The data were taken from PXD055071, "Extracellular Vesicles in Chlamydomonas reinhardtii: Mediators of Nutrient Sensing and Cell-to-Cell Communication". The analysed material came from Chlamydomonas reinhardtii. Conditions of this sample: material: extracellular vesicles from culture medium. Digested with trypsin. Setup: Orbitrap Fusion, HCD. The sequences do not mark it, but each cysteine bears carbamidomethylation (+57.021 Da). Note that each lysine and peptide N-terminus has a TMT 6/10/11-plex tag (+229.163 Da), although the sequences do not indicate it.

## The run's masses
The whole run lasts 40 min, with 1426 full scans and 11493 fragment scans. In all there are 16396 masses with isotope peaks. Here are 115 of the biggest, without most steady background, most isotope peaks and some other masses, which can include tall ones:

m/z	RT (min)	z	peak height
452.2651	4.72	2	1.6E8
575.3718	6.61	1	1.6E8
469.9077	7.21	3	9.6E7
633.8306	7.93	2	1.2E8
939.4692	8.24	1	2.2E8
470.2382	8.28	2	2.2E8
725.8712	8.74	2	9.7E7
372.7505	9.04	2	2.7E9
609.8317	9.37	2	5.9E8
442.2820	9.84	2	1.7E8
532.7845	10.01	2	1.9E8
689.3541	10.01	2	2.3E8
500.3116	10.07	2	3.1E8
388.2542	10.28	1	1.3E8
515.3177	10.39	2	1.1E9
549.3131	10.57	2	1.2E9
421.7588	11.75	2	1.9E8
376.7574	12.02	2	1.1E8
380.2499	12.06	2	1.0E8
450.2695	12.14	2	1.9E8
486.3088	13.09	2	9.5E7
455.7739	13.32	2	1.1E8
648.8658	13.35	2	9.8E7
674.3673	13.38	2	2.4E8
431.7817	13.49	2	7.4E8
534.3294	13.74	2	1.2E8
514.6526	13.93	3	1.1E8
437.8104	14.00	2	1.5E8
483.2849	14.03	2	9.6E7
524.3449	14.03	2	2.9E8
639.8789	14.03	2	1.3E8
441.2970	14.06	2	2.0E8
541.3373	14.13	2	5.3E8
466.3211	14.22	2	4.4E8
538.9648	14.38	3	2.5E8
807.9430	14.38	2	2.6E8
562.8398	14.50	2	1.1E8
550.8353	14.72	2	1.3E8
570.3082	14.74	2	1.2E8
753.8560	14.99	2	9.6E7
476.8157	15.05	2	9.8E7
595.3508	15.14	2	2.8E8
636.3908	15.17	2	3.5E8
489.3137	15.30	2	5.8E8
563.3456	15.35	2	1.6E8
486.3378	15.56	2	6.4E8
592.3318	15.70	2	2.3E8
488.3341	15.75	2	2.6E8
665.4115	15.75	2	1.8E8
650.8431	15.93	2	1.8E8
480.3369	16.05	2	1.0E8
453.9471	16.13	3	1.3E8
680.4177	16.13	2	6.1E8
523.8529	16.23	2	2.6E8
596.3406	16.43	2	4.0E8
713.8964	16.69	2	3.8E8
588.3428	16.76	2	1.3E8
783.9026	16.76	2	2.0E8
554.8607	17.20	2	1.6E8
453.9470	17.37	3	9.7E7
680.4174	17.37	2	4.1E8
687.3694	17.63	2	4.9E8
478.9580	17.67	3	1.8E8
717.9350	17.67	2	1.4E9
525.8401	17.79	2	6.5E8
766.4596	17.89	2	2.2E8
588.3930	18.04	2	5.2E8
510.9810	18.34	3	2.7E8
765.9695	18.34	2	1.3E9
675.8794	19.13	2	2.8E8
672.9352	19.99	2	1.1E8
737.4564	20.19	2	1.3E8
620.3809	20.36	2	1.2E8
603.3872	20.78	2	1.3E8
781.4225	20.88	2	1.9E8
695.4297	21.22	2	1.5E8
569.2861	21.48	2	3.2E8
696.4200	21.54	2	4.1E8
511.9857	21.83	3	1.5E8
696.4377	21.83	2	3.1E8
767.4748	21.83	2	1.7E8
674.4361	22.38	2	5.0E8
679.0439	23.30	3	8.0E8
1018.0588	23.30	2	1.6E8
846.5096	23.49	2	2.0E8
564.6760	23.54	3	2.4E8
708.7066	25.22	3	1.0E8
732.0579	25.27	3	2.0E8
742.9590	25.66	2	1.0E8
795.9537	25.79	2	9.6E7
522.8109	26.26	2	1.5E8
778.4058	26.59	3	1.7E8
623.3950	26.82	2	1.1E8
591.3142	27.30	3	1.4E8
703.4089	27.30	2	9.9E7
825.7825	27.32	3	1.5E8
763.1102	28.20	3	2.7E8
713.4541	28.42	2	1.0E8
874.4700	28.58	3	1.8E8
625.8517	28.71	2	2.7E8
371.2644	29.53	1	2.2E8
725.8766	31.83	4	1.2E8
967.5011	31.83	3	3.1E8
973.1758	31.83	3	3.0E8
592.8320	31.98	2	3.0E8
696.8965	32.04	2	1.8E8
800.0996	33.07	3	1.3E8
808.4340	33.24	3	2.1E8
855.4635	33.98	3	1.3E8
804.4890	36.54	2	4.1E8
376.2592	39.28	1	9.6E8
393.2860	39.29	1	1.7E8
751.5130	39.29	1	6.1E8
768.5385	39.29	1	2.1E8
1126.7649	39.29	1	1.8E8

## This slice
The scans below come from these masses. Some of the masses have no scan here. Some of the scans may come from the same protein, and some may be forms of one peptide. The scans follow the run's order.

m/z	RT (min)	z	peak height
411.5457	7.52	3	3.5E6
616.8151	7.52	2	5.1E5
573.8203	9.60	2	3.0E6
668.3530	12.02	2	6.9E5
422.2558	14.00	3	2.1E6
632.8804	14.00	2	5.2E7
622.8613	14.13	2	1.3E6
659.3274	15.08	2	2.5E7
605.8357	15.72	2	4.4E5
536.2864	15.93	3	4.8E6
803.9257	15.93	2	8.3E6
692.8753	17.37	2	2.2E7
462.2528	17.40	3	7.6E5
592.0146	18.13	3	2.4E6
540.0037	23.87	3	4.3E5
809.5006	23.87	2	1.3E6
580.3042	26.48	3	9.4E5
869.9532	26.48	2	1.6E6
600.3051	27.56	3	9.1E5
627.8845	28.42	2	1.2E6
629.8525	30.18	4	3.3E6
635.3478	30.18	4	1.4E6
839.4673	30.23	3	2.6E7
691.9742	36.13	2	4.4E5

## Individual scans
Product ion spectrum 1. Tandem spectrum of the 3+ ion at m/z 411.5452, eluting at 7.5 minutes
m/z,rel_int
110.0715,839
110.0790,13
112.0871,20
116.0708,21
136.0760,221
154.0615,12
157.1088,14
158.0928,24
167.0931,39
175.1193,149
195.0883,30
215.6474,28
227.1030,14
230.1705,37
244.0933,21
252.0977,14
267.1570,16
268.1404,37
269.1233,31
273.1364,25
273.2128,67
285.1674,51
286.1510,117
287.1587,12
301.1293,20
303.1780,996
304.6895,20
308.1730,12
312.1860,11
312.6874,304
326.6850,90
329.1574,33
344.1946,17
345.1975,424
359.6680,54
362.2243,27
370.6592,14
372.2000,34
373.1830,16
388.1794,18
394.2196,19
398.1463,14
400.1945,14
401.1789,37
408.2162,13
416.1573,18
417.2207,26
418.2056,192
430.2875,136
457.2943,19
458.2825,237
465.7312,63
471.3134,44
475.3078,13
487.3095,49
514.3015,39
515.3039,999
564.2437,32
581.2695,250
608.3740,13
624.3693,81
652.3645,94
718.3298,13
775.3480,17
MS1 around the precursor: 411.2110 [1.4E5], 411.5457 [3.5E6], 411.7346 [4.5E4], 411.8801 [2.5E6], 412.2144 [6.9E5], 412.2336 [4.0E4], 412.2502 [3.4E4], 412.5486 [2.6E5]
Assignments: 515.3039 = b3; 303.1780 = y2; 110.0715 = Imm-H; 345.1975 = b1; 581.2695 = y4; 458.2825 = b2; 136.0760 = Imm-Y; 418.2056 = y3; 175.1193 = y1; 430.2875 = a2; 286.1510 = y2-NH3; 652.3645 = b4; 326.6850 = b4²⁺; 624.3693 = a4; 465.7312 = b6²⁺; 359.6680 = y5²⁺; 285.1674 = y2-H2O; 487.3095 = a3; 167.0931 = int GH-CO; 230.1705 = cleaved tag; 401.1789 = y3-NH3; 564.2437 = y4-NH3; 195.0883 = int GH; 273.1364 = int HY-CO; 158.0928 = y1-NH3; 244.0933 = int N(deam)Q; 112.0871 = Imm-R-NH3; 301.1293 = int HY; 388.1794 = y6²⁺; 416.1573 = int HYN(deam); 775.3480 = y6; 400.1945 = y3-H2O; 157.1088 = y1-H2O; 718.3298 = y5; 408.2162 = b5²⁺; 308.1730 = int IGH
Possible identities:
- DIGHYN(deam)QR (confidence 0.99)
Protein: Uncharacterized protein (CHLRE_13g577352v5, A0A2K3D081)

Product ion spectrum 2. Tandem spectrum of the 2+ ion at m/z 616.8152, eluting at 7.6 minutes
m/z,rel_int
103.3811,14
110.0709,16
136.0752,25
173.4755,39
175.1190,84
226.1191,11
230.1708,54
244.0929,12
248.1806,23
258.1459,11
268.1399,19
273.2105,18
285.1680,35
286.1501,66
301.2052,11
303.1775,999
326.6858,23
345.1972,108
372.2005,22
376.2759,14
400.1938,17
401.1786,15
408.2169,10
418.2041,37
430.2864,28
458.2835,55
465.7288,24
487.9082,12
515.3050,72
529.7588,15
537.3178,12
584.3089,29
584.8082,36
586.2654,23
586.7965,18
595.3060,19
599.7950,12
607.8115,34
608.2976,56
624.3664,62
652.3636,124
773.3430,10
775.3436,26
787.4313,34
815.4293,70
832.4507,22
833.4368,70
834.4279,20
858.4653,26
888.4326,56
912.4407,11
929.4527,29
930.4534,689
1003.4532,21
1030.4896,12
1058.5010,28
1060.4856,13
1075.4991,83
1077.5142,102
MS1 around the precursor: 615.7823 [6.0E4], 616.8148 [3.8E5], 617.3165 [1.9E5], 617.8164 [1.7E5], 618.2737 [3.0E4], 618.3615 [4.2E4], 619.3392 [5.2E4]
The same neutral mass as scan 1, at another charge and at about the same time. Shared peaks include scan 1's b4, b4²⁺, b5²⁺, b6²⁺, y1, y2, y3 and y6.
Assignments: 303.1775 = y2; 930.4534 = b6; 652.3636 = b4; 345.1972 = b1; 175.1190 = y1; 515.3050 = b3; 815.4293 = b5; 286.1501 = y2-NH3; 624.3664 = a4; 888.4326 = y7; 608.2976 = precursor-NH3²⁺; 458.2835 = b2; 230.1708 = cleaved tag; 418.2041 = y3; 285.1680 = y2-H2O; 607.8115 = precursor-H2O²⁺; 787.4313 = a5; 430.2864 = a2; 1058.5010 = b7; 775.3436 = y6; 136.0752 = Imm-Y; 465.7288 = b6²⁺; 326.6858 = b4²⁺; 400.1938 = y3-H2O; 110.0709 = Imm-H; 401.1786 = y3-NH3; 529.7588 = b7²⁺; 244.0929 = int N(deam)Q; 912.4407 = b6-H2O; 408.2169 = b5²⁺
Possible identities:
- DIGHYN(deam)QR (confidence 0.99)
Protein: Uncharacterized protein (CHLRE_13g577352v5, A0A2K3D081)

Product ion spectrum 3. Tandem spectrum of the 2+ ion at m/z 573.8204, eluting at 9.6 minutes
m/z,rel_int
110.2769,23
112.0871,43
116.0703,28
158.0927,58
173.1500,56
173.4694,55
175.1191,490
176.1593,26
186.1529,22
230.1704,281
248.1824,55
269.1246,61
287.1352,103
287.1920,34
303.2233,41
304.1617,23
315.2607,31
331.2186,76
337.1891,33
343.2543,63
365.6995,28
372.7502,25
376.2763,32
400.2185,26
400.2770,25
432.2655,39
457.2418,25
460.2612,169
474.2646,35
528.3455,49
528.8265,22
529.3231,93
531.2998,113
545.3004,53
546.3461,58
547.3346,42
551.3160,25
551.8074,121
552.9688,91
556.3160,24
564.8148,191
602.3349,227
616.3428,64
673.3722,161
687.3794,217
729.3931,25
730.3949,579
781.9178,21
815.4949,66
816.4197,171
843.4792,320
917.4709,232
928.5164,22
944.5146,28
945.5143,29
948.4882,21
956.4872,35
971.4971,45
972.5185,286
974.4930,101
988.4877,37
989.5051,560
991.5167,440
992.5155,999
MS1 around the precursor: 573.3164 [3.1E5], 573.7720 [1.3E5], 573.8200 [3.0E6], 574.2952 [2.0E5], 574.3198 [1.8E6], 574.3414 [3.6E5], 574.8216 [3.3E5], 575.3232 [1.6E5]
Assignments: 730.3949 = b6; 175.1191 = y1; 843.4792 = b7; 972.5185 = b8; 230.1704 = cleaved tag; 602.3349 = b4; 687.3794 = y7; 564.8148 = precursor-H2O²⁺; 816.4197 = y8; 460.2612 = b2; 673.3722 = b5; 531.2998 = b3; 287.1352 = y2-NH3; 331.2186 = b1; 616.3428 = y6; 158.0927 = y1-NH3; 545.3004 = y5; 112.0871 = Imm-R-NH3; 303.2233 = a1; 432.2655 = a2; 474.2646 = y4; 400.2185 = y3-NH3; 457.2418 = y4-NH3; 304.1617 = y2
Possible identities:
- TEAAAGLER (confidence 0.99)
Protein: Alpha-amylase (CHLRE_08g362450v5, A0A2K3DGK5)

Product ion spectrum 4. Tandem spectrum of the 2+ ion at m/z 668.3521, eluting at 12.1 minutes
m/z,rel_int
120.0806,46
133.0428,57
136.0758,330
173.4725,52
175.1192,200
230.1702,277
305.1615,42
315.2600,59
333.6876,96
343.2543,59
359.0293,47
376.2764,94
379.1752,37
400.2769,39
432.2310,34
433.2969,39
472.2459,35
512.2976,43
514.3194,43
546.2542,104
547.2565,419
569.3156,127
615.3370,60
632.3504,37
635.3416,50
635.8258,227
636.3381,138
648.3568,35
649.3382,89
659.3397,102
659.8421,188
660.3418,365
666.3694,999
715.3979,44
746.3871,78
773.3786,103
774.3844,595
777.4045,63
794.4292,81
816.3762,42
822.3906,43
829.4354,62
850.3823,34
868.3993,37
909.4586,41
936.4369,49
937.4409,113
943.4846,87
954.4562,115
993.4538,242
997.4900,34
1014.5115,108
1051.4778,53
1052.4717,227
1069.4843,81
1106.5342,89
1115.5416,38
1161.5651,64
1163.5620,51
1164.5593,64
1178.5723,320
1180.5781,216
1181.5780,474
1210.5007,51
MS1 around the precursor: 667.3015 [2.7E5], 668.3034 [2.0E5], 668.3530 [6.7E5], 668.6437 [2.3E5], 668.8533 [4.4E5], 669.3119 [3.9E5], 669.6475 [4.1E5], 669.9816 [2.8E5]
Assignments: 230.1702 = cleaved tag; 993.4538 = y9; 175.1192 = y1; 659.8421 = precursor-NH3²⁺; 1014.5115 = b8; 659.3397 = precursor-H2O²⁺; 943.4846 = b7; 1161.5651 = b9; 829.4354 = b6; 315.2600 = a1; 343.2543 = b1; 936.4369 = y8; 120.0806 = Imm-F; 715.3979 = b5; 822.3906 = y7; 514.3194 = b3; 305.1615 = y2-NH3; 400.2769 = b2; 997.4900 = b8-NH3
Possible identities:
- LGNSNNNAFR (confidence 0.99)
Protein: EF-hand domain-containing protein (CHLRE_10g466650v5, A8I1S7)
Looks chimeric with: DSDLNYDCQPGSHLR, 3+, precursor 669.31. Ions: 432.2310 = b2; 512.2976 = y4; 547.2565 = b3; 569.3156 = y5; 660.3418 = b4; 666.3694 = y6; 774.3844 = b5; 794.4292 = y7; 954.4562 = y8; 1052.4717 = b7; 1069.4843 = y9

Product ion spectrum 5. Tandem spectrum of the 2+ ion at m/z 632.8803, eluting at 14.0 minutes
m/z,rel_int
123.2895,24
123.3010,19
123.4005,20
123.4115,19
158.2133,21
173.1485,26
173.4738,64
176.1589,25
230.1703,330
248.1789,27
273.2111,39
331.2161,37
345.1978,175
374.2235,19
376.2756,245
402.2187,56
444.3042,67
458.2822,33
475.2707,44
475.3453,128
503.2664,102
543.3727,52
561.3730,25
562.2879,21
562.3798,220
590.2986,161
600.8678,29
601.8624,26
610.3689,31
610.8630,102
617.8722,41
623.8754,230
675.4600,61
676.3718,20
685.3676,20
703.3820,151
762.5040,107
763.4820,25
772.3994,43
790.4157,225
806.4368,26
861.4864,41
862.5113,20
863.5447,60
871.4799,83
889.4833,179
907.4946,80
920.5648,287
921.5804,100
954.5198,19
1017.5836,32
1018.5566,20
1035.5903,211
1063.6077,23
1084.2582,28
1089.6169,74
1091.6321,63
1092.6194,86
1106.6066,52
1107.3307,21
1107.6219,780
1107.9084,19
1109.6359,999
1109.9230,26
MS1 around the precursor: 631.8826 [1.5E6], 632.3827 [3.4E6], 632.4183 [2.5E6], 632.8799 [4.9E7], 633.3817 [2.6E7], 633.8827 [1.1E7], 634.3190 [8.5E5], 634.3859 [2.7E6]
Assignments: 230.1703 = cleaved tag; 920.5648 = y7; 376.2756 = y1; 623.8754 = precursor-H2O²⁺; 790.4157 = b6; 562.3798 = y3; 889.4833 = b7; 345.1978 = b1; 590.2986 = b4; 703.3820 = b5; 475.3453 = y2; 503.2664 = b3; 871.4799 = b7-H2O; 675.4600 = y4; 863.5447 = y6; 402.2187 = b2; 475.2707 = a3; 772.3994 = b6-H2O; 861.4864 = a7; 685.3676 = b5-H2O; 374.2235 = a2
Possible identities:
- DGTSLSVK (confidence 0.99)
Protein: FAS1 domain-containing protein (CHLRE_12g492700v5, A0A2K3D1W1)

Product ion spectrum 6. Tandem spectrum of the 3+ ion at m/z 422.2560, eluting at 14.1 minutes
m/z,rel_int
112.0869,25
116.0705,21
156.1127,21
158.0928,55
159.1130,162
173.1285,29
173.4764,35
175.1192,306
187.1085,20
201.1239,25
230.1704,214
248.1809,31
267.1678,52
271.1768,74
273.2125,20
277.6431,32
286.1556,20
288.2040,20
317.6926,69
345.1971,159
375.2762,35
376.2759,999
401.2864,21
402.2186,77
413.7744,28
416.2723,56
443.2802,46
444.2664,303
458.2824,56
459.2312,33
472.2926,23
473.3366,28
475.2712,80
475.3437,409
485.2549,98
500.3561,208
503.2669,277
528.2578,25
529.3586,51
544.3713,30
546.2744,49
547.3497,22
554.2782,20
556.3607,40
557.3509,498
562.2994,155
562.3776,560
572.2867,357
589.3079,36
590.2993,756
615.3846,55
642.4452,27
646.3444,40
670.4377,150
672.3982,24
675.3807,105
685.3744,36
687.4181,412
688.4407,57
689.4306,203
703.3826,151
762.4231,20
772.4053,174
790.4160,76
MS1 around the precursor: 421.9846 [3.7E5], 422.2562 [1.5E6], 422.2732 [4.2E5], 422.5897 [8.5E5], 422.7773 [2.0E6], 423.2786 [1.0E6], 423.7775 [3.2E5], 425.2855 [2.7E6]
The same neutral mass as scan 5, at another charge and at about the same time. Shared peaks include scan 5's b2, b3, b4, b5, b6, y1, y2 and y3.
Assignments: 376.2759 = y1; 590.2993 = b4; 562.3776 = y3; 475.3437 = y2; 572.2867 = b4-H2O; 503.2669 = b3; 230.1704 = cleaved tag; 772.4053 = b6-H2O; 159.1130 = int SV-CO; 345.1971 = b1; 562.2994 = a4; 703.3826 = b5; 485.2549 = b3-H2O; 475.2712 = a3; 402.2186 = b2; 790.4160 = b6; 685.3744 = b5-H2O; 544.3713 = y3-H2O; 173.1285 = int SL-CO; 201.1239 = int SL; 187.1085 = int SV; 762.4231 = a6
Possible identities:
- DGTSLSVK (confidence 0.99)
Protein: FAS1 domain-containing protein (CHLRE_12g492700v5, A0A2K3D1W1)

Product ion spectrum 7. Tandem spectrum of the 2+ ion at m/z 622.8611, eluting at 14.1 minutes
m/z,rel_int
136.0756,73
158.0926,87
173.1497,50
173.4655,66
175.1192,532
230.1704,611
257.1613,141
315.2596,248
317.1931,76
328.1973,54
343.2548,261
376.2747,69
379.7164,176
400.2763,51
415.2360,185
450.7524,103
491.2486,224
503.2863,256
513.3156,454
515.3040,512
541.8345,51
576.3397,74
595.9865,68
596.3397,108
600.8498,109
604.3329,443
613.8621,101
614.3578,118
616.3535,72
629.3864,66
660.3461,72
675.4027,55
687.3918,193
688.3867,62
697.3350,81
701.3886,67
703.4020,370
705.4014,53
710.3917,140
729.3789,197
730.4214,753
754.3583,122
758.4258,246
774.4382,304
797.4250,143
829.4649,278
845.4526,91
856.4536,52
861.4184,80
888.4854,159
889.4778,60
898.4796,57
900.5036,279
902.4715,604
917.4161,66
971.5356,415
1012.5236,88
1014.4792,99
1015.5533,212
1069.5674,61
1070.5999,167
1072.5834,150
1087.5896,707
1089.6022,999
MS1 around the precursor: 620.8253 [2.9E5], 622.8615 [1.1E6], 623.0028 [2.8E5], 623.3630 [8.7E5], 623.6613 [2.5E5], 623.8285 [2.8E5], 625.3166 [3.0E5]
Assignments: 730.4214 = y8; 230.1704 = cleaved tag; 902.4715 = y10; 175.1192 = y1; 515.3040 = b3; 971.5356 = b9; 900.5036 = b8; 829.4649 = b7; 343.2548 = b1; 315.2596 = a1; 758.4258 = b6; 687.3918 = b5; 1070.5999 = b10; 257.1613 = y2-NH3; 613.8621 = precursor-H2O²⁺; 845.4526 = y9; 158.0926 = y1-NH3; 616.3535 = b4; 328.1973 = y3-NH3; 400.2763 = b2
Possible identities:
- IGDTAAAAAVR (confidence 0.99)
Protein: Uncharacterized protein (CHLRE_16g677702v5, A0A2K3CUK2)

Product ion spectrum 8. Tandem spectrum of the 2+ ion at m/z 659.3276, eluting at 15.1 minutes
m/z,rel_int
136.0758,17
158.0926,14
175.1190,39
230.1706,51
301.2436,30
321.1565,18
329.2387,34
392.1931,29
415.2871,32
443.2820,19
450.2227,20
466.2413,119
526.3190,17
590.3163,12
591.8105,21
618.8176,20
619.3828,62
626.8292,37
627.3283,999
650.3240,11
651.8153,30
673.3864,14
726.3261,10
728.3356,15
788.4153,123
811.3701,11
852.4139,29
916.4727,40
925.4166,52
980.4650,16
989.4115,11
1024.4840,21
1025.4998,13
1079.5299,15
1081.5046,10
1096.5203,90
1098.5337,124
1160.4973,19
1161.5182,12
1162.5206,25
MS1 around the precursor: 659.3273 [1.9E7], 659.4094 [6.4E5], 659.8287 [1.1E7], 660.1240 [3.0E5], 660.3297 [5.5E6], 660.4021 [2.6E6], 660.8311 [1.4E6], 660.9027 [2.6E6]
Assignments: 627.3283 = precursor-CH4SO²⁺; 788.4153 = b5-CH4SO; 466.2413 = y3; 925.4166 = y7-CH4SO; 230.1706 = cleaved tag; 916.4727 = b6-CH4SO; 175.1190 = y1; 329.2387 = b1; 415.2871 = a2; 301.2436 = a1; 852.4139 = b5; 443.2820 = b2; 321.1565 = y2-NH3; 526.3190 = b3-CH4SO; 136.0758 = Imm-Y; 980.4650 = b6; 1079.5299 = b7-CH4SO; 728.3356 = y5; 158.0926 = y1-NH3; 673.3864 = b4-CH4SO; 590.3163 = b3; 989.4115 = y7; 811.3701 = y6-CH4SO; 650.3240 = precursor-H2O²⁺
Possible identities:
- VNM(ox)FDQYR (confidence 0.99)
Protein: Uncharacterized protein (CHLRE_13g577352v5, A0A2K3D081)

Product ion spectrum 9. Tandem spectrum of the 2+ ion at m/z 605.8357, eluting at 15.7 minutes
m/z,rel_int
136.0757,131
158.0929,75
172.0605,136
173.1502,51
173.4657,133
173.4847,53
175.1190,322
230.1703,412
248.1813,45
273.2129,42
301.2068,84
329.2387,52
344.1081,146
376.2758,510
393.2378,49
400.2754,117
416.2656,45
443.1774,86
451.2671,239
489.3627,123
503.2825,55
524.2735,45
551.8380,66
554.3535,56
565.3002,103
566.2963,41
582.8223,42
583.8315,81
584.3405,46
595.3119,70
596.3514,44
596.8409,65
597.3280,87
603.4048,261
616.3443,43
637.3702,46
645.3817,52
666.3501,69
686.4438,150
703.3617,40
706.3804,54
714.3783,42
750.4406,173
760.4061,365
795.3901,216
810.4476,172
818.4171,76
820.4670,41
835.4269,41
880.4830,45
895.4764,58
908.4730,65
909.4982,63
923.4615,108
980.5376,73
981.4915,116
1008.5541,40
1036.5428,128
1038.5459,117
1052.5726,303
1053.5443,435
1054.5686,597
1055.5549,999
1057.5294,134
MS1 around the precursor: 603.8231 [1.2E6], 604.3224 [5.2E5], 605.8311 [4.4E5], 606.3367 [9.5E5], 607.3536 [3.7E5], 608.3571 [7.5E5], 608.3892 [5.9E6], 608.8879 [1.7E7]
Assignments: none made
Possible identities: not identified

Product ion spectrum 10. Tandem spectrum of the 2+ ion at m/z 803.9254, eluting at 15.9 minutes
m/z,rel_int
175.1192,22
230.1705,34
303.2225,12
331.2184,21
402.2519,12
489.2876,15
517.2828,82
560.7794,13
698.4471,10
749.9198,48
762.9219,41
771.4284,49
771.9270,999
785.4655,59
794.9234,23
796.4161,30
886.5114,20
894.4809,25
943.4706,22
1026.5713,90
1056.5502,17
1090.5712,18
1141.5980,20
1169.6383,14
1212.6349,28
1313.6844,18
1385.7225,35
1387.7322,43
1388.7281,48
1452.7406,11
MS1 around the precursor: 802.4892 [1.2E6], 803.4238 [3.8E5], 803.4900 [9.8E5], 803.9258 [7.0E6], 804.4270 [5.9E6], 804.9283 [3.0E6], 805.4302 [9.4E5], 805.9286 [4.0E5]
Assignments: 771.9270 = precursor-CH4SO²⁺; 1026.5713 = y10-CH4SO; 517.2828 = b3; 785.4655 = y7; 230.1705 = cleaved tag; 1212.6349 = y12-CH4SO; 794.9234 = precursor-H2O²⁺; 943.4706 = b8-CH4SO; 175.1192 = y1; 331.2184 = b1; 1141.5980 = y11-CH4SO; 886.5114 = y8; 1090.5712 = y10; 1056.5502 = b9-CH4SO; 489.2876 = a3; 1169.6383 = b10-CH4SO; 402.2519 = b2; 303.2225 = a1
Possible identities:
- TADGM(ox)TANLLQAR (confidence 0.99)
Protein: FAS1 domain-containing protein (CHLRE_12g492700v5, A0A2K3D1W1)

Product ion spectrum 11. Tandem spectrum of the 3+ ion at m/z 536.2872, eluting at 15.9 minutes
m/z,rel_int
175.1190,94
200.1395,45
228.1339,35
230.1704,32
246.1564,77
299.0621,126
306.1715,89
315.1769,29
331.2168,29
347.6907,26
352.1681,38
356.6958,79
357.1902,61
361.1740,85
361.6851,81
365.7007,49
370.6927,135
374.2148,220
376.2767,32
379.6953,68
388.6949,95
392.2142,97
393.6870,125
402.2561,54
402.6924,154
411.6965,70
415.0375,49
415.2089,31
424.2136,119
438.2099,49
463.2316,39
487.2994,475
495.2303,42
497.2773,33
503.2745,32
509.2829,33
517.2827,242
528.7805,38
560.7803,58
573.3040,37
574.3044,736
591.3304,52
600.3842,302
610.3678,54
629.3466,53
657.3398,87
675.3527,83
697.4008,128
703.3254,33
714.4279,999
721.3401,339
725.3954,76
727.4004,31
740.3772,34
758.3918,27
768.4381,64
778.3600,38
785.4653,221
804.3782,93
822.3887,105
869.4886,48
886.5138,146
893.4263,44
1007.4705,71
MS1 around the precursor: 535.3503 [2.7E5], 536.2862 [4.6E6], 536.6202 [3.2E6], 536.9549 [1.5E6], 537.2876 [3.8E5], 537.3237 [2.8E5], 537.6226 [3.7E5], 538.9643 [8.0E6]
The same neutral mass as scan 10, in a different charge state and at about the same time. Recurring here: scan 10's b1, b2, b3, y1, y7 and y8.
Assignments: 714.4279 = y6; 574.3044 = b4; 487.2994 = y4; 721.3401 = b5; 600.3842 = y5; 517.2827 = b3; 785.4653 = y7; 374.2148 = y3; 886.5138 = y8; 697.4008 = y6-NH3; 822.3887 = b6; 175.1190 = y1; 804.3782 = b6-H2O; 657.3398 = b5-CH4SO; 246.1564 = y2; 1007.4705 = b8; 768.4381 = y7-NH3; 357.1902 = y3-NH3; 402.2561 = b2; 869.4886 = y8-NH3; 200.1395 = int NL-CO; 893.4263 = b7; 228.1339 = int NL; 703.3254 = b5-H2O; 230.1704 = cleaved tag; 331.2168 = b1; 758.3918 = b6-CH4SO
Possible identities:
- TADGM(ox)TANLLQAR (confidence 0.99)
Protein: FAS1 domain-containing protein (CHLRE_12g492700v5, A0A2K3D1W1)

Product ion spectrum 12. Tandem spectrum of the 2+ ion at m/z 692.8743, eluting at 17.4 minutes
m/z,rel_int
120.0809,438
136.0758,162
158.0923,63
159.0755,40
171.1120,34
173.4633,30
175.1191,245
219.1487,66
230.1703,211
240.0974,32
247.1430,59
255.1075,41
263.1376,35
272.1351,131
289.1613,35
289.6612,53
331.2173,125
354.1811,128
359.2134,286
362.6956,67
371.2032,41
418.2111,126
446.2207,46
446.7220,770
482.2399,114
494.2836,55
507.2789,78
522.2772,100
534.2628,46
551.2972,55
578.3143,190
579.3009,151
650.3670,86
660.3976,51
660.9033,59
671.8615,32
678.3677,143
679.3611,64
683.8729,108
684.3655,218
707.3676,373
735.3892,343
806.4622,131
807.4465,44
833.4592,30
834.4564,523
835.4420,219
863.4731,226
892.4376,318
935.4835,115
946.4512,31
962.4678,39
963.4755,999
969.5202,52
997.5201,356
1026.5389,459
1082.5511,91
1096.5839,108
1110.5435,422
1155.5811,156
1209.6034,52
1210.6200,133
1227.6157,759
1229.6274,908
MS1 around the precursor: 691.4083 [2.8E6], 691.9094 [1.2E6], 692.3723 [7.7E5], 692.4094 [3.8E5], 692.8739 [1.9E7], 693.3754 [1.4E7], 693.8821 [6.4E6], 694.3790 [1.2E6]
Assignments: 834.4564 = b6; 1026.5389 = y9; 997.5201 = b7; 735.3892 = b5; 359.2134 = b1; 175.1191 = y1; 863.4731 = y8; 684.3655 = precursor-NH3²⁺; 230.1703 = cleaved tag; 136.0758 = Imm-Y; 579.3009 = b3; 678.3677 = b4; 1210.6200 = b9; 806.4622 = y7; 272.1351 = y2-NH3; 331.2173 = a1; 1096.5839 = b8; 683.8729 = precursor-H2O²⁺; 522.2772 = b2; 650.3670 = y5; 158.0923 = y1-NH3; 494.2836 = a2; 551.2972 = y4; 969.5202 = a7; 534.2628 = y4-NH3; 371.2032 = y3-NH3; 289.1613 = y2
Possible identities:
- EYGVGVYVNR (confidence 0.99)
Protein: Uncharacterized protein (CHLRE_13g577352v5, A0A2K3D081)

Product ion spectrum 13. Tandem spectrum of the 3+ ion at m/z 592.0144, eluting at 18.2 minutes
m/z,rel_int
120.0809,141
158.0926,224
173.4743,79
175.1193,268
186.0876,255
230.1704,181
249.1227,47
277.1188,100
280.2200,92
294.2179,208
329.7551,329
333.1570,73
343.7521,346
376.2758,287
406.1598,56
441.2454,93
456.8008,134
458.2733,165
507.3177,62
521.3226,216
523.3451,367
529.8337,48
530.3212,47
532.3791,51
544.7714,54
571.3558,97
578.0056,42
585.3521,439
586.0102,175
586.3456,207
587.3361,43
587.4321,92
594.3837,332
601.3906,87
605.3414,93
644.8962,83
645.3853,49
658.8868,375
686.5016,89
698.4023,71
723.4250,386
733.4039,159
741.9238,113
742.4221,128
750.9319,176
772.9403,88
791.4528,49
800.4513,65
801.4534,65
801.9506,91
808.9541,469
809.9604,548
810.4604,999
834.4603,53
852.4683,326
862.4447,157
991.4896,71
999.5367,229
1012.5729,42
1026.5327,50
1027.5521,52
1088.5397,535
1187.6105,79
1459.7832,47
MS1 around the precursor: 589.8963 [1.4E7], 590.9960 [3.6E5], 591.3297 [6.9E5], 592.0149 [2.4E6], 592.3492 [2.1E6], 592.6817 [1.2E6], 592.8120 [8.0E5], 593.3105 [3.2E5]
Assignments: 1088.5397 = y9; 585.3521 = b6²⁺; 658.8868 = b7²⁺; 343.7521 = b2²⁺; 175.1193 = y1; 158.0926 = y1-NH3; 521.3226 = b5²⁺; 294.2179 = b1²⁺; 586.3456 = precursor-NH3³⁺; 230.1704 = cleaved tag; 750.9319 = b9²⁺; 586.0102 = precursor-H2O³⁺; 458.2733 = y4; 733.4039 = y6; 862.4447 = y7; 120.0809 = Imm-F; 456.8008 = b4²⁺; 742.4221 = b9-NH3²⁺; 741.9238 = b9-H2O²⁺; 605.3414 = y5; 441.2454 = y4-NH3; 587.4321 = b1; 686.5016 = b2; 1187.6105 = y10; 991.4896 = y8; 698.4023 = b8-H2O²⁺; 544.7714 = y9²⁺; 791.4528 = b10-H2O²⁺; 587.3361 = y5-H2O
Possible identities:
- KVPEEQFPSVR (confidence 0.99)
Protein: Alpha-amylase (CHLRE_08g362450v5, A0A2K3DGK5)

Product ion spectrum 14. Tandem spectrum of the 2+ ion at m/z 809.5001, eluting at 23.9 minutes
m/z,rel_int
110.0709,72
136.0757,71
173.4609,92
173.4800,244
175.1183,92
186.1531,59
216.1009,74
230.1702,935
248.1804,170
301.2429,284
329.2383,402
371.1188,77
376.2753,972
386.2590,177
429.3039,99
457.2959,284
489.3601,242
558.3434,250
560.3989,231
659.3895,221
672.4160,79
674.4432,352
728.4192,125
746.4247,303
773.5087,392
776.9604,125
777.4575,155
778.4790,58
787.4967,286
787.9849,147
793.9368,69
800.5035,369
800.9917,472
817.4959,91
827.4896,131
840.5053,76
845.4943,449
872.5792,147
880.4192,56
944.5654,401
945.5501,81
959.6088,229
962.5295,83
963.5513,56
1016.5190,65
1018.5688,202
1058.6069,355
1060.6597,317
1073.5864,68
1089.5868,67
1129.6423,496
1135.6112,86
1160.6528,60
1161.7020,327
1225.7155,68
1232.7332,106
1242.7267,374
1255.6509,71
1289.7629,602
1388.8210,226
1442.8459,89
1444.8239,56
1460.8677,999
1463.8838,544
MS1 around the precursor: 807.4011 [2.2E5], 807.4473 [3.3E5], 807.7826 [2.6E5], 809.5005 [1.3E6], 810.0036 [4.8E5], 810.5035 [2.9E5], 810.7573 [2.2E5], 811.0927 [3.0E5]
Assignments: 376.2753 = y1; 230.1702 = cleaved tag; 1289.7629 = y11; 1129.6423 = b10; 800.9917 = precursor-NH3²⁺; 845.4943 = b7; 329.2383 = b1; 944.5654 = b8; 773.5087 = y5; 1242.7267 = b11; 800.5035 = precursor-H2O²⁺; 1058.6069 = b9; 674.4432 = y4; 1161.7020 = y9; 1060.6597 = y8; 746.4247 = b6; 457.2959 = b3; 301.2429 = a1; 558.3434 = b4; 489.3601 = y2; 560.3989 = y3; 959.6088 = y7; 659.3895 = b5; 386.2590 = b2; 872.5792 = y6; 827.4896 = b7-H2O; 728.4192 = b6-H2O; 1232.7332 = y10; 429.3039 = a3; 817.4959 = a7; 1225.7155 = b11-NH3
Possible identities:
- VGATTSVVNAIK (confidence 0.99)
Protein: Uncharacterized protein (CHLRE_05g233305v5, A0A2K3DRU1)

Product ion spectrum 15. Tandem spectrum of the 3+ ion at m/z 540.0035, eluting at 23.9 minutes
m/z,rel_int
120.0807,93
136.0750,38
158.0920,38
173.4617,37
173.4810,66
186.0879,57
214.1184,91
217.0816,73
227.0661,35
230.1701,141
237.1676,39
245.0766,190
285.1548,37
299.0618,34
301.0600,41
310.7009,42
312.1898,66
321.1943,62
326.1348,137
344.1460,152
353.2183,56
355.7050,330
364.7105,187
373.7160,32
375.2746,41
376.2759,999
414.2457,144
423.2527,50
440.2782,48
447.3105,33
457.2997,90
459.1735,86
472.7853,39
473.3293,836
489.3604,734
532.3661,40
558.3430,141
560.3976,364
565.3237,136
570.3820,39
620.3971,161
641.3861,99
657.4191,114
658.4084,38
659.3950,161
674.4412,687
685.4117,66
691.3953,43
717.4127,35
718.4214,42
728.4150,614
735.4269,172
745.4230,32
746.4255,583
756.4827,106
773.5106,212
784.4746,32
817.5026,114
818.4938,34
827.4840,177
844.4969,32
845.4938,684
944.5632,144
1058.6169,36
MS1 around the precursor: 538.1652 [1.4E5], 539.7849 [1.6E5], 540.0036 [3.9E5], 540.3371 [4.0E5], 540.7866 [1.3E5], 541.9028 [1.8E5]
The same neutral mass as scan 14, at another charge and at about the same time. Shared peaks include scan 14's b6, b7, b8, y1, y2, y3, y4 and y5.
Assignments: 376.2759 = y1; 489.3604 = y2; 674.4412 = y4; 845.4938 = b7; 728.4150 = b6-H2O; 746.4255 = b6; 560.3976 = y3; 773.5106 = y5; 827.4840 = b7-H2O; 659.3950 = b5; 944.5632 = b8; 558.3430 = b4; 230.1701 = cleaved tag; 657.4191 = y4-NH3; 817.5026 = a7; 756.4827 = y5-NH3; 641.3861 = b5-H2O; 214.1184 = int VN; 457.2997 = b3; 186.0879 = int NA; 158.0920 = int NA-CO; 285.1548 = int VNA
Possible identities:
- VGATTSVVNAIK (confidence 0.99)
Protein: Uncharacterized protein (CHLRE_05g233305v5, A0A2K3DRU1)

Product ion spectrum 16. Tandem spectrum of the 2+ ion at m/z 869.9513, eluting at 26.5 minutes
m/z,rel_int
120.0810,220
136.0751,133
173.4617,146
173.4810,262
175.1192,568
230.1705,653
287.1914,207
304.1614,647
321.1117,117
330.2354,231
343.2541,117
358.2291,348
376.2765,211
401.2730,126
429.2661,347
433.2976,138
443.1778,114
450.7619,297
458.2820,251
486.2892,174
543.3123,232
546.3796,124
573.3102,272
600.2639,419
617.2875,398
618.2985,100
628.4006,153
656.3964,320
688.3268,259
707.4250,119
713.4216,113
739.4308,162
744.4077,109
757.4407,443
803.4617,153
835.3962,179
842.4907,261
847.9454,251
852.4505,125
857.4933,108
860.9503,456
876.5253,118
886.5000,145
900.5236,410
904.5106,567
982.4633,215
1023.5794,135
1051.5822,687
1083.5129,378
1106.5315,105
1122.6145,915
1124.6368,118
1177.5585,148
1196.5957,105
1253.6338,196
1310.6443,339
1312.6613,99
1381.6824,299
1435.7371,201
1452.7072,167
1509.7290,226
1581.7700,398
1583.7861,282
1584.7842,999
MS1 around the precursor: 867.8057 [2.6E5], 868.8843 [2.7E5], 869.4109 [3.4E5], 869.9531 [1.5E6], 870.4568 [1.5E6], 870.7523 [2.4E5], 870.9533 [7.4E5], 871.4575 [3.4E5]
Assignments: 1122.6145 = b10; 1051.5822 = b9; 230.1705 = cleaved tag; 304.1614 = y2; 175.1192 = y1; 904.5106 = b8; 860.9503 = precursor-H2O²⁺; 757.4407 = b7; 600.2639 = y5-NH3; 617.2875 = y5; 1083.5129 = y9; 358.2291 = b2; 429.2661 = b3; 1310.6443 = y12; 656.3964 = b6; 1381.6824 = y13; 688.3268 = y6; 543.3123 = b5; 330.2354 = a2; 120.0810 = Imm-F; 982.4633 = y8; 287.1914 = b1; 1435.7371 = b13; 835.3962 = y7; 486.2892 = b4; 1452.7072 = y14; 739.4308 = b7-H2O; 628.4006 = a6; 886.5000 = b8-H2O; 1023.5794 = a9; 401.2730 = a3; 443.1778 = int PSEE; 1196.5957 = y10
Possible identities:
- GAAGGLTFFAPSEER (confidence 0.99)
Protein: AAA+ ATPase domain-containing protein (CHLRE_12g485800v5, A8IL08)

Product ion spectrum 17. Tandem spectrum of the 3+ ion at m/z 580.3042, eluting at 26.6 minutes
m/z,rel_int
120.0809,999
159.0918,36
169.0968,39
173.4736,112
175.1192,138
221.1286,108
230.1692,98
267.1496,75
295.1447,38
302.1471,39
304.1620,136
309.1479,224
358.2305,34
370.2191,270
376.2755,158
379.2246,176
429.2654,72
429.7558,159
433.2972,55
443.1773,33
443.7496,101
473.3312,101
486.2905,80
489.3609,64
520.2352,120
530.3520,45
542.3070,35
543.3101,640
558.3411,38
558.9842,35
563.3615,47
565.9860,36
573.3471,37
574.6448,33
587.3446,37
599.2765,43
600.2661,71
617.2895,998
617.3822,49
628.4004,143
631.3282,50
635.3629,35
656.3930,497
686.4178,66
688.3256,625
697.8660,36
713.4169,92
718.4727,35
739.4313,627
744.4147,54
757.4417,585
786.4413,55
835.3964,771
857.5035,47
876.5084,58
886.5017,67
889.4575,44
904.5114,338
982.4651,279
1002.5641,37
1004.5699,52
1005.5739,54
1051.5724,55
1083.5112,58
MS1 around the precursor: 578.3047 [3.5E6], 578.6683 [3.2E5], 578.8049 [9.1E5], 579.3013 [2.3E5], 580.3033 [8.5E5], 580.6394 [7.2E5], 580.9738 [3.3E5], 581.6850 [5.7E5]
The same neutral mass as scan 16, in a different charge state and at about the same time. Recurring here: that scan's b9, y1, y2, y5, y6, y7, y8 and y9.
Assignments: 120.0809 = Imm-F; 617.2895 = y5; 835.3964 = y7; 543.3101 = b5; 739.4313 = b7-H2O; 688.3256 = y6; 757.4417 = b7; 656.3930 = b6; 904.5114 = b8; 982.4651 = y8; 309.1479 = y5²⁺; 628.4004 = a6; 175.1192 = y1; 304.1620 = y2; 520.2352 = y4; 230.1692 = cleaved tag; 486.2905 = b4; 267.1496 = int FF-CO; 429.2654 = b3; 600.2661 = y5-NH3; 886.5017 = b8-H2O; 1083.5112 = y9; 1051.5724 = b9; 599.2765 = y5-H2O; 169.0968 = int AP; 295.1447 = int FF; 358.2305 = b2; 443.1773 = int PSEE
Possible identities:
- GAAGGLTFFAPSEER (confidence 0.99)
Protein: AAA+ ATPase domain-containing protein (CHLRE_12g485800v5, A8IL08)

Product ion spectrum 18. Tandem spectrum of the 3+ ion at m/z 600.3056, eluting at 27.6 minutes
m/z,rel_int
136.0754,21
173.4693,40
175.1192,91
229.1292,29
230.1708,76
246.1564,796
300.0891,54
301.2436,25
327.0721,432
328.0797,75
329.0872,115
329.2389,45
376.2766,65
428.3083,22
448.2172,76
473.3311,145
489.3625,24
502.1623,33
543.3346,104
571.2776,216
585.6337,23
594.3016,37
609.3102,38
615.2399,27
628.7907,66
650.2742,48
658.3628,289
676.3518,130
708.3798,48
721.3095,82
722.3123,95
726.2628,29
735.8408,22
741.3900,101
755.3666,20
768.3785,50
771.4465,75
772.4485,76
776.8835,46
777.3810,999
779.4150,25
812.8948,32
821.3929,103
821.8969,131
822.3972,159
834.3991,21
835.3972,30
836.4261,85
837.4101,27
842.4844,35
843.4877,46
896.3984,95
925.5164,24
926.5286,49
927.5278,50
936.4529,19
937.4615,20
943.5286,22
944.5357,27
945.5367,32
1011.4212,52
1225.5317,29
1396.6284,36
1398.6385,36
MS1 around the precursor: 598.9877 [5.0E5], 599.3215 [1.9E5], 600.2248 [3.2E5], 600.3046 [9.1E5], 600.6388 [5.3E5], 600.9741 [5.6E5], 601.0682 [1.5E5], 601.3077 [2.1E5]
Assignments: none made
Possible identities: none found

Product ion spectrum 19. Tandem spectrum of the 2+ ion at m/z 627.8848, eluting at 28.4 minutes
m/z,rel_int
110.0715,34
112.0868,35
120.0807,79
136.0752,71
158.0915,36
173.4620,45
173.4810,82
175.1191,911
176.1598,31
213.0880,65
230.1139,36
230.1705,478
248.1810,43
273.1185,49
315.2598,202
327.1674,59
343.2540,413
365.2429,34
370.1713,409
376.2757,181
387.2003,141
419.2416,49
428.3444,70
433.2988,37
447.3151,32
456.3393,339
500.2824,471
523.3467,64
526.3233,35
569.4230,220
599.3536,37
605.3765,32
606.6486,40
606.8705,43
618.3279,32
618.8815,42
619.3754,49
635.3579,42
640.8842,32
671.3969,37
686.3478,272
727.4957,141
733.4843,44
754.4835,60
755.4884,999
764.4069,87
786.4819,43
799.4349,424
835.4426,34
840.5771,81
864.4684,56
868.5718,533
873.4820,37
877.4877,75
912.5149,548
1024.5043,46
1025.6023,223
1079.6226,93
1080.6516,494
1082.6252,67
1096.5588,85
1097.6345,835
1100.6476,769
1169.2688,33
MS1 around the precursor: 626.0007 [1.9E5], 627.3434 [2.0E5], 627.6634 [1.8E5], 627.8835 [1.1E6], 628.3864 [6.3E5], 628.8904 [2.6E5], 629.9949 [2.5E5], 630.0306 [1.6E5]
Assignments: 755.4884 = b5; 175.1191 = y1; 912.5149 = y8; 868.5718 = b6; 1080.6516 = b8; 230.1705 = cleaved tag; 500.2824 = y4; 799.4349 = y7; 343.2540 = b1; 370.1713 = y3-NH3; 456.3393 = b2; 686.3478 = y6; 569.4230 = b3; 315.2598 = a1; 387.2003 = y3; 727.4957 = a5; 840.5771 = a6; 428.3444 = a2; 213.0880 = int PD; 619.3754 = precursor-NH3²⁺; 273.1185 = y2-NH3; 618.8815 = precursor-H2O²⁺; 158.0915 = y1-NH3; 112.0868 = Imm-R-NH3
Possible identities:
- LLLGEIPDR (confidence 0.99)
Protein: Uncharacterized protein (CHLRE_06g275650v5, A8HVA6)

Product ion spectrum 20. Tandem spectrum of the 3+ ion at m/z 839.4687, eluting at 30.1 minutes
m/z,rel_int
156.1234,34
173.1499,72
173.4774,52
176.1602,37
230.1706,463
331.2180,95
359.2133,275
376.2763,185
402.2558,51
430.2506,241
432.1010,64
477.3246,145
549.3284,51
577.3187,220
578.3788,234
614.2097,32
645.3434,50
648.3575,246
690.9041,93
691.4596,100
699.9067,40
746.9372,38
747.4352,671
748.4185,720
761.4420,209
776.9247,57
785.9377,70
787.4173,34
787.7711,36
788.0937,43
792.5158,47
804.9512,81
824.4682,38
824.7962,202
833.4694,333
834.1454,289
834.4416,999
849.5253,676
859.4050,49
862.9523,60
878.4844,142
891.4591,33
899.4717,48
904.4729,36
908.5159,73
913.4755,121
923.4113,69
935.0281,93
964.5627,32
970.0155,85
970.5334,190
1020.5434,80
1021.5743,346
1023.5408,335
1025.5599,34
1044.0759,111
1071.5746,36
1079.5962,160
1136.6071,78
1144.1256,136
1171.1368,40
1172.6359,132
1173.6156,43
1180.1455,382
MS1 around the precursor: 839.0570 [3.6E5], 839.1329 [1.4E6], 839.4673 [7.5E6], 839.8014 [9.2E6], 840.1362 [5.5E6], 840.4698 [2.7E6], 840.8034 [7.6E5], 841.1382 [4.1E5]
Assignments: 834.4416 = b11²⁺; 748.4185 = b9²⁺; 849.5253 = y6; 747.4352 = y10²⁺; 230.1706 = cleaved tag; 1021.5743 = y8; 1023.5408 = b7; 833.4694 = precursor-H2O³⁺; 359.2133 = b1; 648.3575 = b4; 430.2506 = b2; 578.3788 = y3; 577.3187 = b3; 761.4420 = b5; 970.5334 = y14²⁺; 376.2763 = y1; 1079.5962 = y16²⁺; 477.3246 = y2; 878.4844 = y12²⁺; 913.4755 = b13²⁺; 1044.0759 = y15²⁺; 691.4596 = y4; 331.2180 = a1; 690.9041 = b8²⁺; 935.0281 = y13²⁺; 970.0155 = b14²⁺; 804.9512 = y11²⁺; 1020.5434 = b15²⁺; 1136.6071 = y9; 908.5159 = b6; 862.9523 = b12²⁺; 776.9247 = b10²⁺; 549.3284 = a3; 402.2558 = a2; 645.3434 = int DKDG; 792.5158 = y5; 904.4729 = b13-H2O²⁺; 964.5627 = y7
Possible identities:
- EAFALFDKDGDGTITTK (confidence 0.99)
Protein: Calmodulin (P04352)

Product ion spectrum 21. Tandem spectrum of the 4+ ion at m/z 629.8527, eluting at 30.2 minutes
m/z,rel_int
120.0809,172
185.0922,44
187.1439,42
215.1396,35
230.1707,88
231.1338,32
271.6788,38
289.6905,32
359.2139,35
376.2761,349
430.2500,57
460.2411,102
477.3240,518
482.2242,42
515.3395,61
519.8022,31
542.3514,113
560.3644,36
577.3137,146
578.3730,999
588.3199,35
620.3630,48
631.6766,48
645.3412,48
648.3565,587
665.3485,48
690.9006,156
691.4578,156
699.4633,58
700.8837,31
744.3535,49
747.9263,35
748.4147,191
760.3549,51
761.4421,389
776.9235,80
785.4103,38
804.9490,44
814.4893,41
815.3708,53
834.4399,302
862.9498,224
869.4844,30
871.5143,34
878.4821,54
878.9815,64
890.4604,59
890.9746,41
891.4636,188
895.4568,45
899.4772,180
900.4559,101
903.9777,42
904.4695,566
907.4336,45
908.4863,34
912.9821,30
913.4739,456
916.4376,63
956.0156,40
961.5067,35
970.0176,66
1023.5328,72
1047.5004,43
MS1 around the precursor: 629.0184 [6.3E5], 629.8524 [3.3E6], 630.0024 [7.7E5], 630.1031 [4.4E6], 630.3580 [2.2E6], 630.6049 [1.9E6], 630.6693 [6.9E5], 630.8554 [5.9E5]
The same neutral mass as scan 20, in a different charge state and at about the same time. Recurring here: scan 20's b13²⁺, b14²⁺, y1, y2, y3, y4, y11²⁺ and y12²⁺.
Assignments: 578.3730 = y3; 648.3565 = b4; 904.4695 = b13-H2O²⁺; 477.3240 = y2; 913.4739 = b13²⁺; 761.4421 = b5; 376.2761 = y1; 834.4399 = b11²⁺; 862.9498 = b12²⁺; 748.4147 = b9²⁺; 120.0809 = Imm-F; 691.4578 = y4; 690.9006 = b8²⁺; 577.3137 = b3; 230.1707 = cleaved tag; 776.9235 = b10²⁺; 1023.5328 = b7; 970.0176 = b14²⁺; 878.9815 = y12²⁺ M+1; 430.2500 = b2; 878.4821 = y12²⁺; 645.3412 = int DKDG; 620.3630 = a4; 804.9490 = y11²⁺; 187.1439 = int TI-CO; 560.3644 = y3-H2O; 961.5067 = b14-NH3²⁺; 588.3199 = int DKD; 215.1396 = int TI; 359.2139 = b1; 289.6905 = y3²⁺; 869.4844 = y12-H2O²⁺
Possible identities:
- EAFALFDKDGDGTITTK (confidence 0.99)
Protein: Calmodulin (P04352)

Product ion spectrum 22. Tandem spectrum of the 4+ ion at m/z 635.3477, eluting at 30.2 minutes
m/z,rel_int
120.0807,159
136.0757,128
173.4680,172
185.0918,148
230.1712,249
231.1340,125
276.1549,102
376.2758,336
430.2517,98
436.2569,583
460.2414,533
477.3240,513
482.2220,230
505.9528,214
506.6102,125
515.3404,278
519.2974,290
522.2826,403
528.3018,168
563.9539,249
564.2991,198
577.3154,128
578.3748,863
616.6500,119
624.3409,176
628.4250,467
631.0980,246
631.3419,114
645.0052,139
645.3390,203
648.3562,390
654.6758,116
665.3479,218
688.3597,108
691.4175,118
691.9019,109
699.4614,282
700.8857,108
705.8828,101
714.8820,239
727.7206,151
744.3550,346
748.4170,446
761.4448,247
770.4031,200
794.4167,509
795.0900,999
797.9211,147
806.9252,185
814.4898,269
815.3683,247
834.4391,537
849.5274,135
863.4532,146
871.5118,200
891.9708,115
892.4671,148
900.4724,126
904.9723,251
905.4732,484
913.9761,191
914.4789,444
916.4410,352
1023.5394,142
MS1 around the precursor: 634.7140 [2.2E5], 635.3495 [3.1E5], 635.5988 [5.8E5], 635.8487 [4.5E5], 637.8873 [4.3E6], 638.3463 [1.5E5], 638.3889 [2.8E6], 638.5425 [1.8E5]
Assignments: none made
Possible identities: no reliable match

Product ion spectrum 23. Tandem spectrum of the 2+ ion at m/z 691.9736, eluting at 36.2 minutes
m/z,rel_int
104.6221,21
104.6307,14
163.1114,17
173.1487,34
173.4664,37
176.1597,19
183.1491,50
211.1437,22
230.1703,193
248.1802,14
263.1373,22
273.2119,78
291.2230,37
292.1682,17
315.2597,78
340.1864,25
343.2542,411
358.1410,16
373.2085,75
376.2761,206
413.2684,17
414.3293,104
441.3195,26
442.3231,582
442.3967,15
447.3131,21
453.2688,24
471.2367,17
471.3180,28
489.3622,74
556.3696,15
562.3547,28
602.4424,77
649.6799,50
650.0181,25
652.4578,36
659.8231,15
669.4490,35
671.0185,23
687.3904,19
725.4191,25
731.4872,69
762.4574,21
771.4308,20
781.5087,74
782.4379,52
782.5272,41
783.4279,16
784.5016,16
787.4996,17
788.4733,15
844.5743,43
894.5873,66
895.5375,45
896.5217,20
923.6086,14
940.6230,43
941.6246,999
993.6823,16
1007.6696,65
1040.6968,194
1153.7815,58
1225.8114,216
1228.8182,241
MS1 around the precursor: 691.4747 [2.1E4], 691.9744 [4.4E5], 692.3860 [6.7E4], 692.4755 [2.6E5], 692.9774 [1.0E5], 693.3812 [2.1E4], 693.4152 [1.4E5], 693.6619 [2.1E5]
Assignments: 941.6246 = y6; 442.3231 = b2; 343.2542 = b1; 376.2761 = y1; 1040.6968 = y7; 230.1703 = cleaved tag; 414.3293 = a2; 315.2597 = a1; 602.4424 = y3; 489.3622 = y2; 781.5087 = b5; 731.4872 = y4; 894.5873 = b6; 1007.6696 = b7; 183.1491 = int PL-CO; 844.5743 = y5; 652.4578 = b4; 471.3180 = y6²⁺; 340.1864 = int PLE; 453.2688 = int PLEL; 211.1437 = int PL; 923.6086 = y6-H2O
Possible identities:
- LVPLELLK (confidence 0.95)
Protein: Sulfatase N-terminal domain-containing protein (CHLRE_04g226550v5, A0A2K3DUP3)

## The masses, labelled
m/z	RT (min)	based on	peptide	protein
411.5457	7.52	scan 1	DIGHYN(deam)QR	Uncharacterized protein (A0A2K3D081)
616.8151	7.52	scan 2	DIGHYN(deam)QR	Uncharacterized protein (A0A2K3D081)
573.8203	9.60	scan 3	TEAAAGLER	Alpha-amylase (A0A2K3DGK5)
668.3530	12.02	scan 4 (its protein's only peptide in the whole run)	LGNSNNNAFR	EF-hand domain-containing protein (A8I1S7) (rests on one peptide)
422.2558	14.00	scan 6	DGTSLSVK	FAS1 domain-containing protein (A0A2K3D1W1)
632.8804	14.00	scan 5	DGTSLSVK	FAS1 domain-containing protein (A0A2K3D1W1)
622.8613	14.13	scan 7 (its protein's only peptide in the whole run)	IGDTAAAAAVR	Uncharacterized protein (A0A2K3CUK2) (rests on one peptide)
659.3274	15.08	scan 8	VNM(ox)FDQYR	Uncharacterized protein (A0A2K3D081)
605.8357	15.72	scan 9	unknown	-
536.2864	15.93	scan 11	TADGM(ox)TANLLQAR	FAS1 domain-containing protein (A0A2K3D1W1)
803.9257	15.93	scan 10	TADGM(ox)TANLLQAR	FAS1 domain-containing protein (A0A2K3D1W1)
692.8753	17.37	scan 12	EYGVGVYVNR	Uncharacterized protein (A0A2K3D081)
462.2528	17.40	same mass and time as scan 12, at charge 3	EYGVGVYVNR	Uncharacterized protein (A0A2K3D081)
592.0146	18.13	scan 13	KVPEEQFPSVR	Alpha-amylase (A0A2K3DGK5)
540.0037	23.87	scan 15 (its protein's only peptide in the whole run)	VGATTSVVNAIK	Uncharacterized protein (A0A2K3DRU1) (rests on one peptide)
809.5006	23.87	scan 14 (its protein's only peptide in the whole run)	VGATTSVVNAIK	Uncharacterized protein (A0A2K3DRU1) (rests on one peptide)
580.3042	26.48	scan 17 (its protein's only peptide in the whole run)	GAAGGLTFFAPSEER	AAA+ ATPase domain-containing protein (A8IL08) (rests on one peptide)
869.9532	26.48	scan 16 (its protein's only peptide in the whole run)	GAAGGLTFFAPSEER	AAA+ ATPase domain-containing protein (A8IL08) (rests on one peptide)
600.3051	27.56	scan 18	unknown	-
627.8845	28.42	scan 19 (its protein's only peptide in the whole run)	LLLGEIPDR	Uncharacterized protein (A8HVA6) (rests on one peptide)
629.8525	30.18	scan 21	EAFALFDKDGDGTITTK	Calmodulin (P04352)
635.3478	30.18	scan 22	unknown	-
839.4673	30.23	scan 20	EAFALFDKDGDGTITTK	Calmodulin (P04352)
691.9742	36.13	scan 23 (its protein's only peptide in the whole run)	LVPLELLK	Sulfatase N-terminal domain-containing protein (A0A2K3DUP3) (rests on one peptide)

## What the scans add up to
- Scans 1, 2, 8 and 12: 3 peptides of Uncharacterized protein (CHLRE_13g577352v5, A0A2K3D081). These scans cover residues 536-543, 551-560 and 1414-1421 of its 1765 residues.
- Scans 3 and 13: 2 peptides of Alpha-amylase (CHLRE_08g362450v5, A0A2K3DGK5). These scans cover residues 150-160 and 247-255 of its 706 residues.
- Scans 5, 6, 10 and 11: 2 peptides of FAS1 domain-containing protein (CHLRE_12g492700v5, A0A2K3D1W1). These scans cover residues 287-307 of its 521 residues.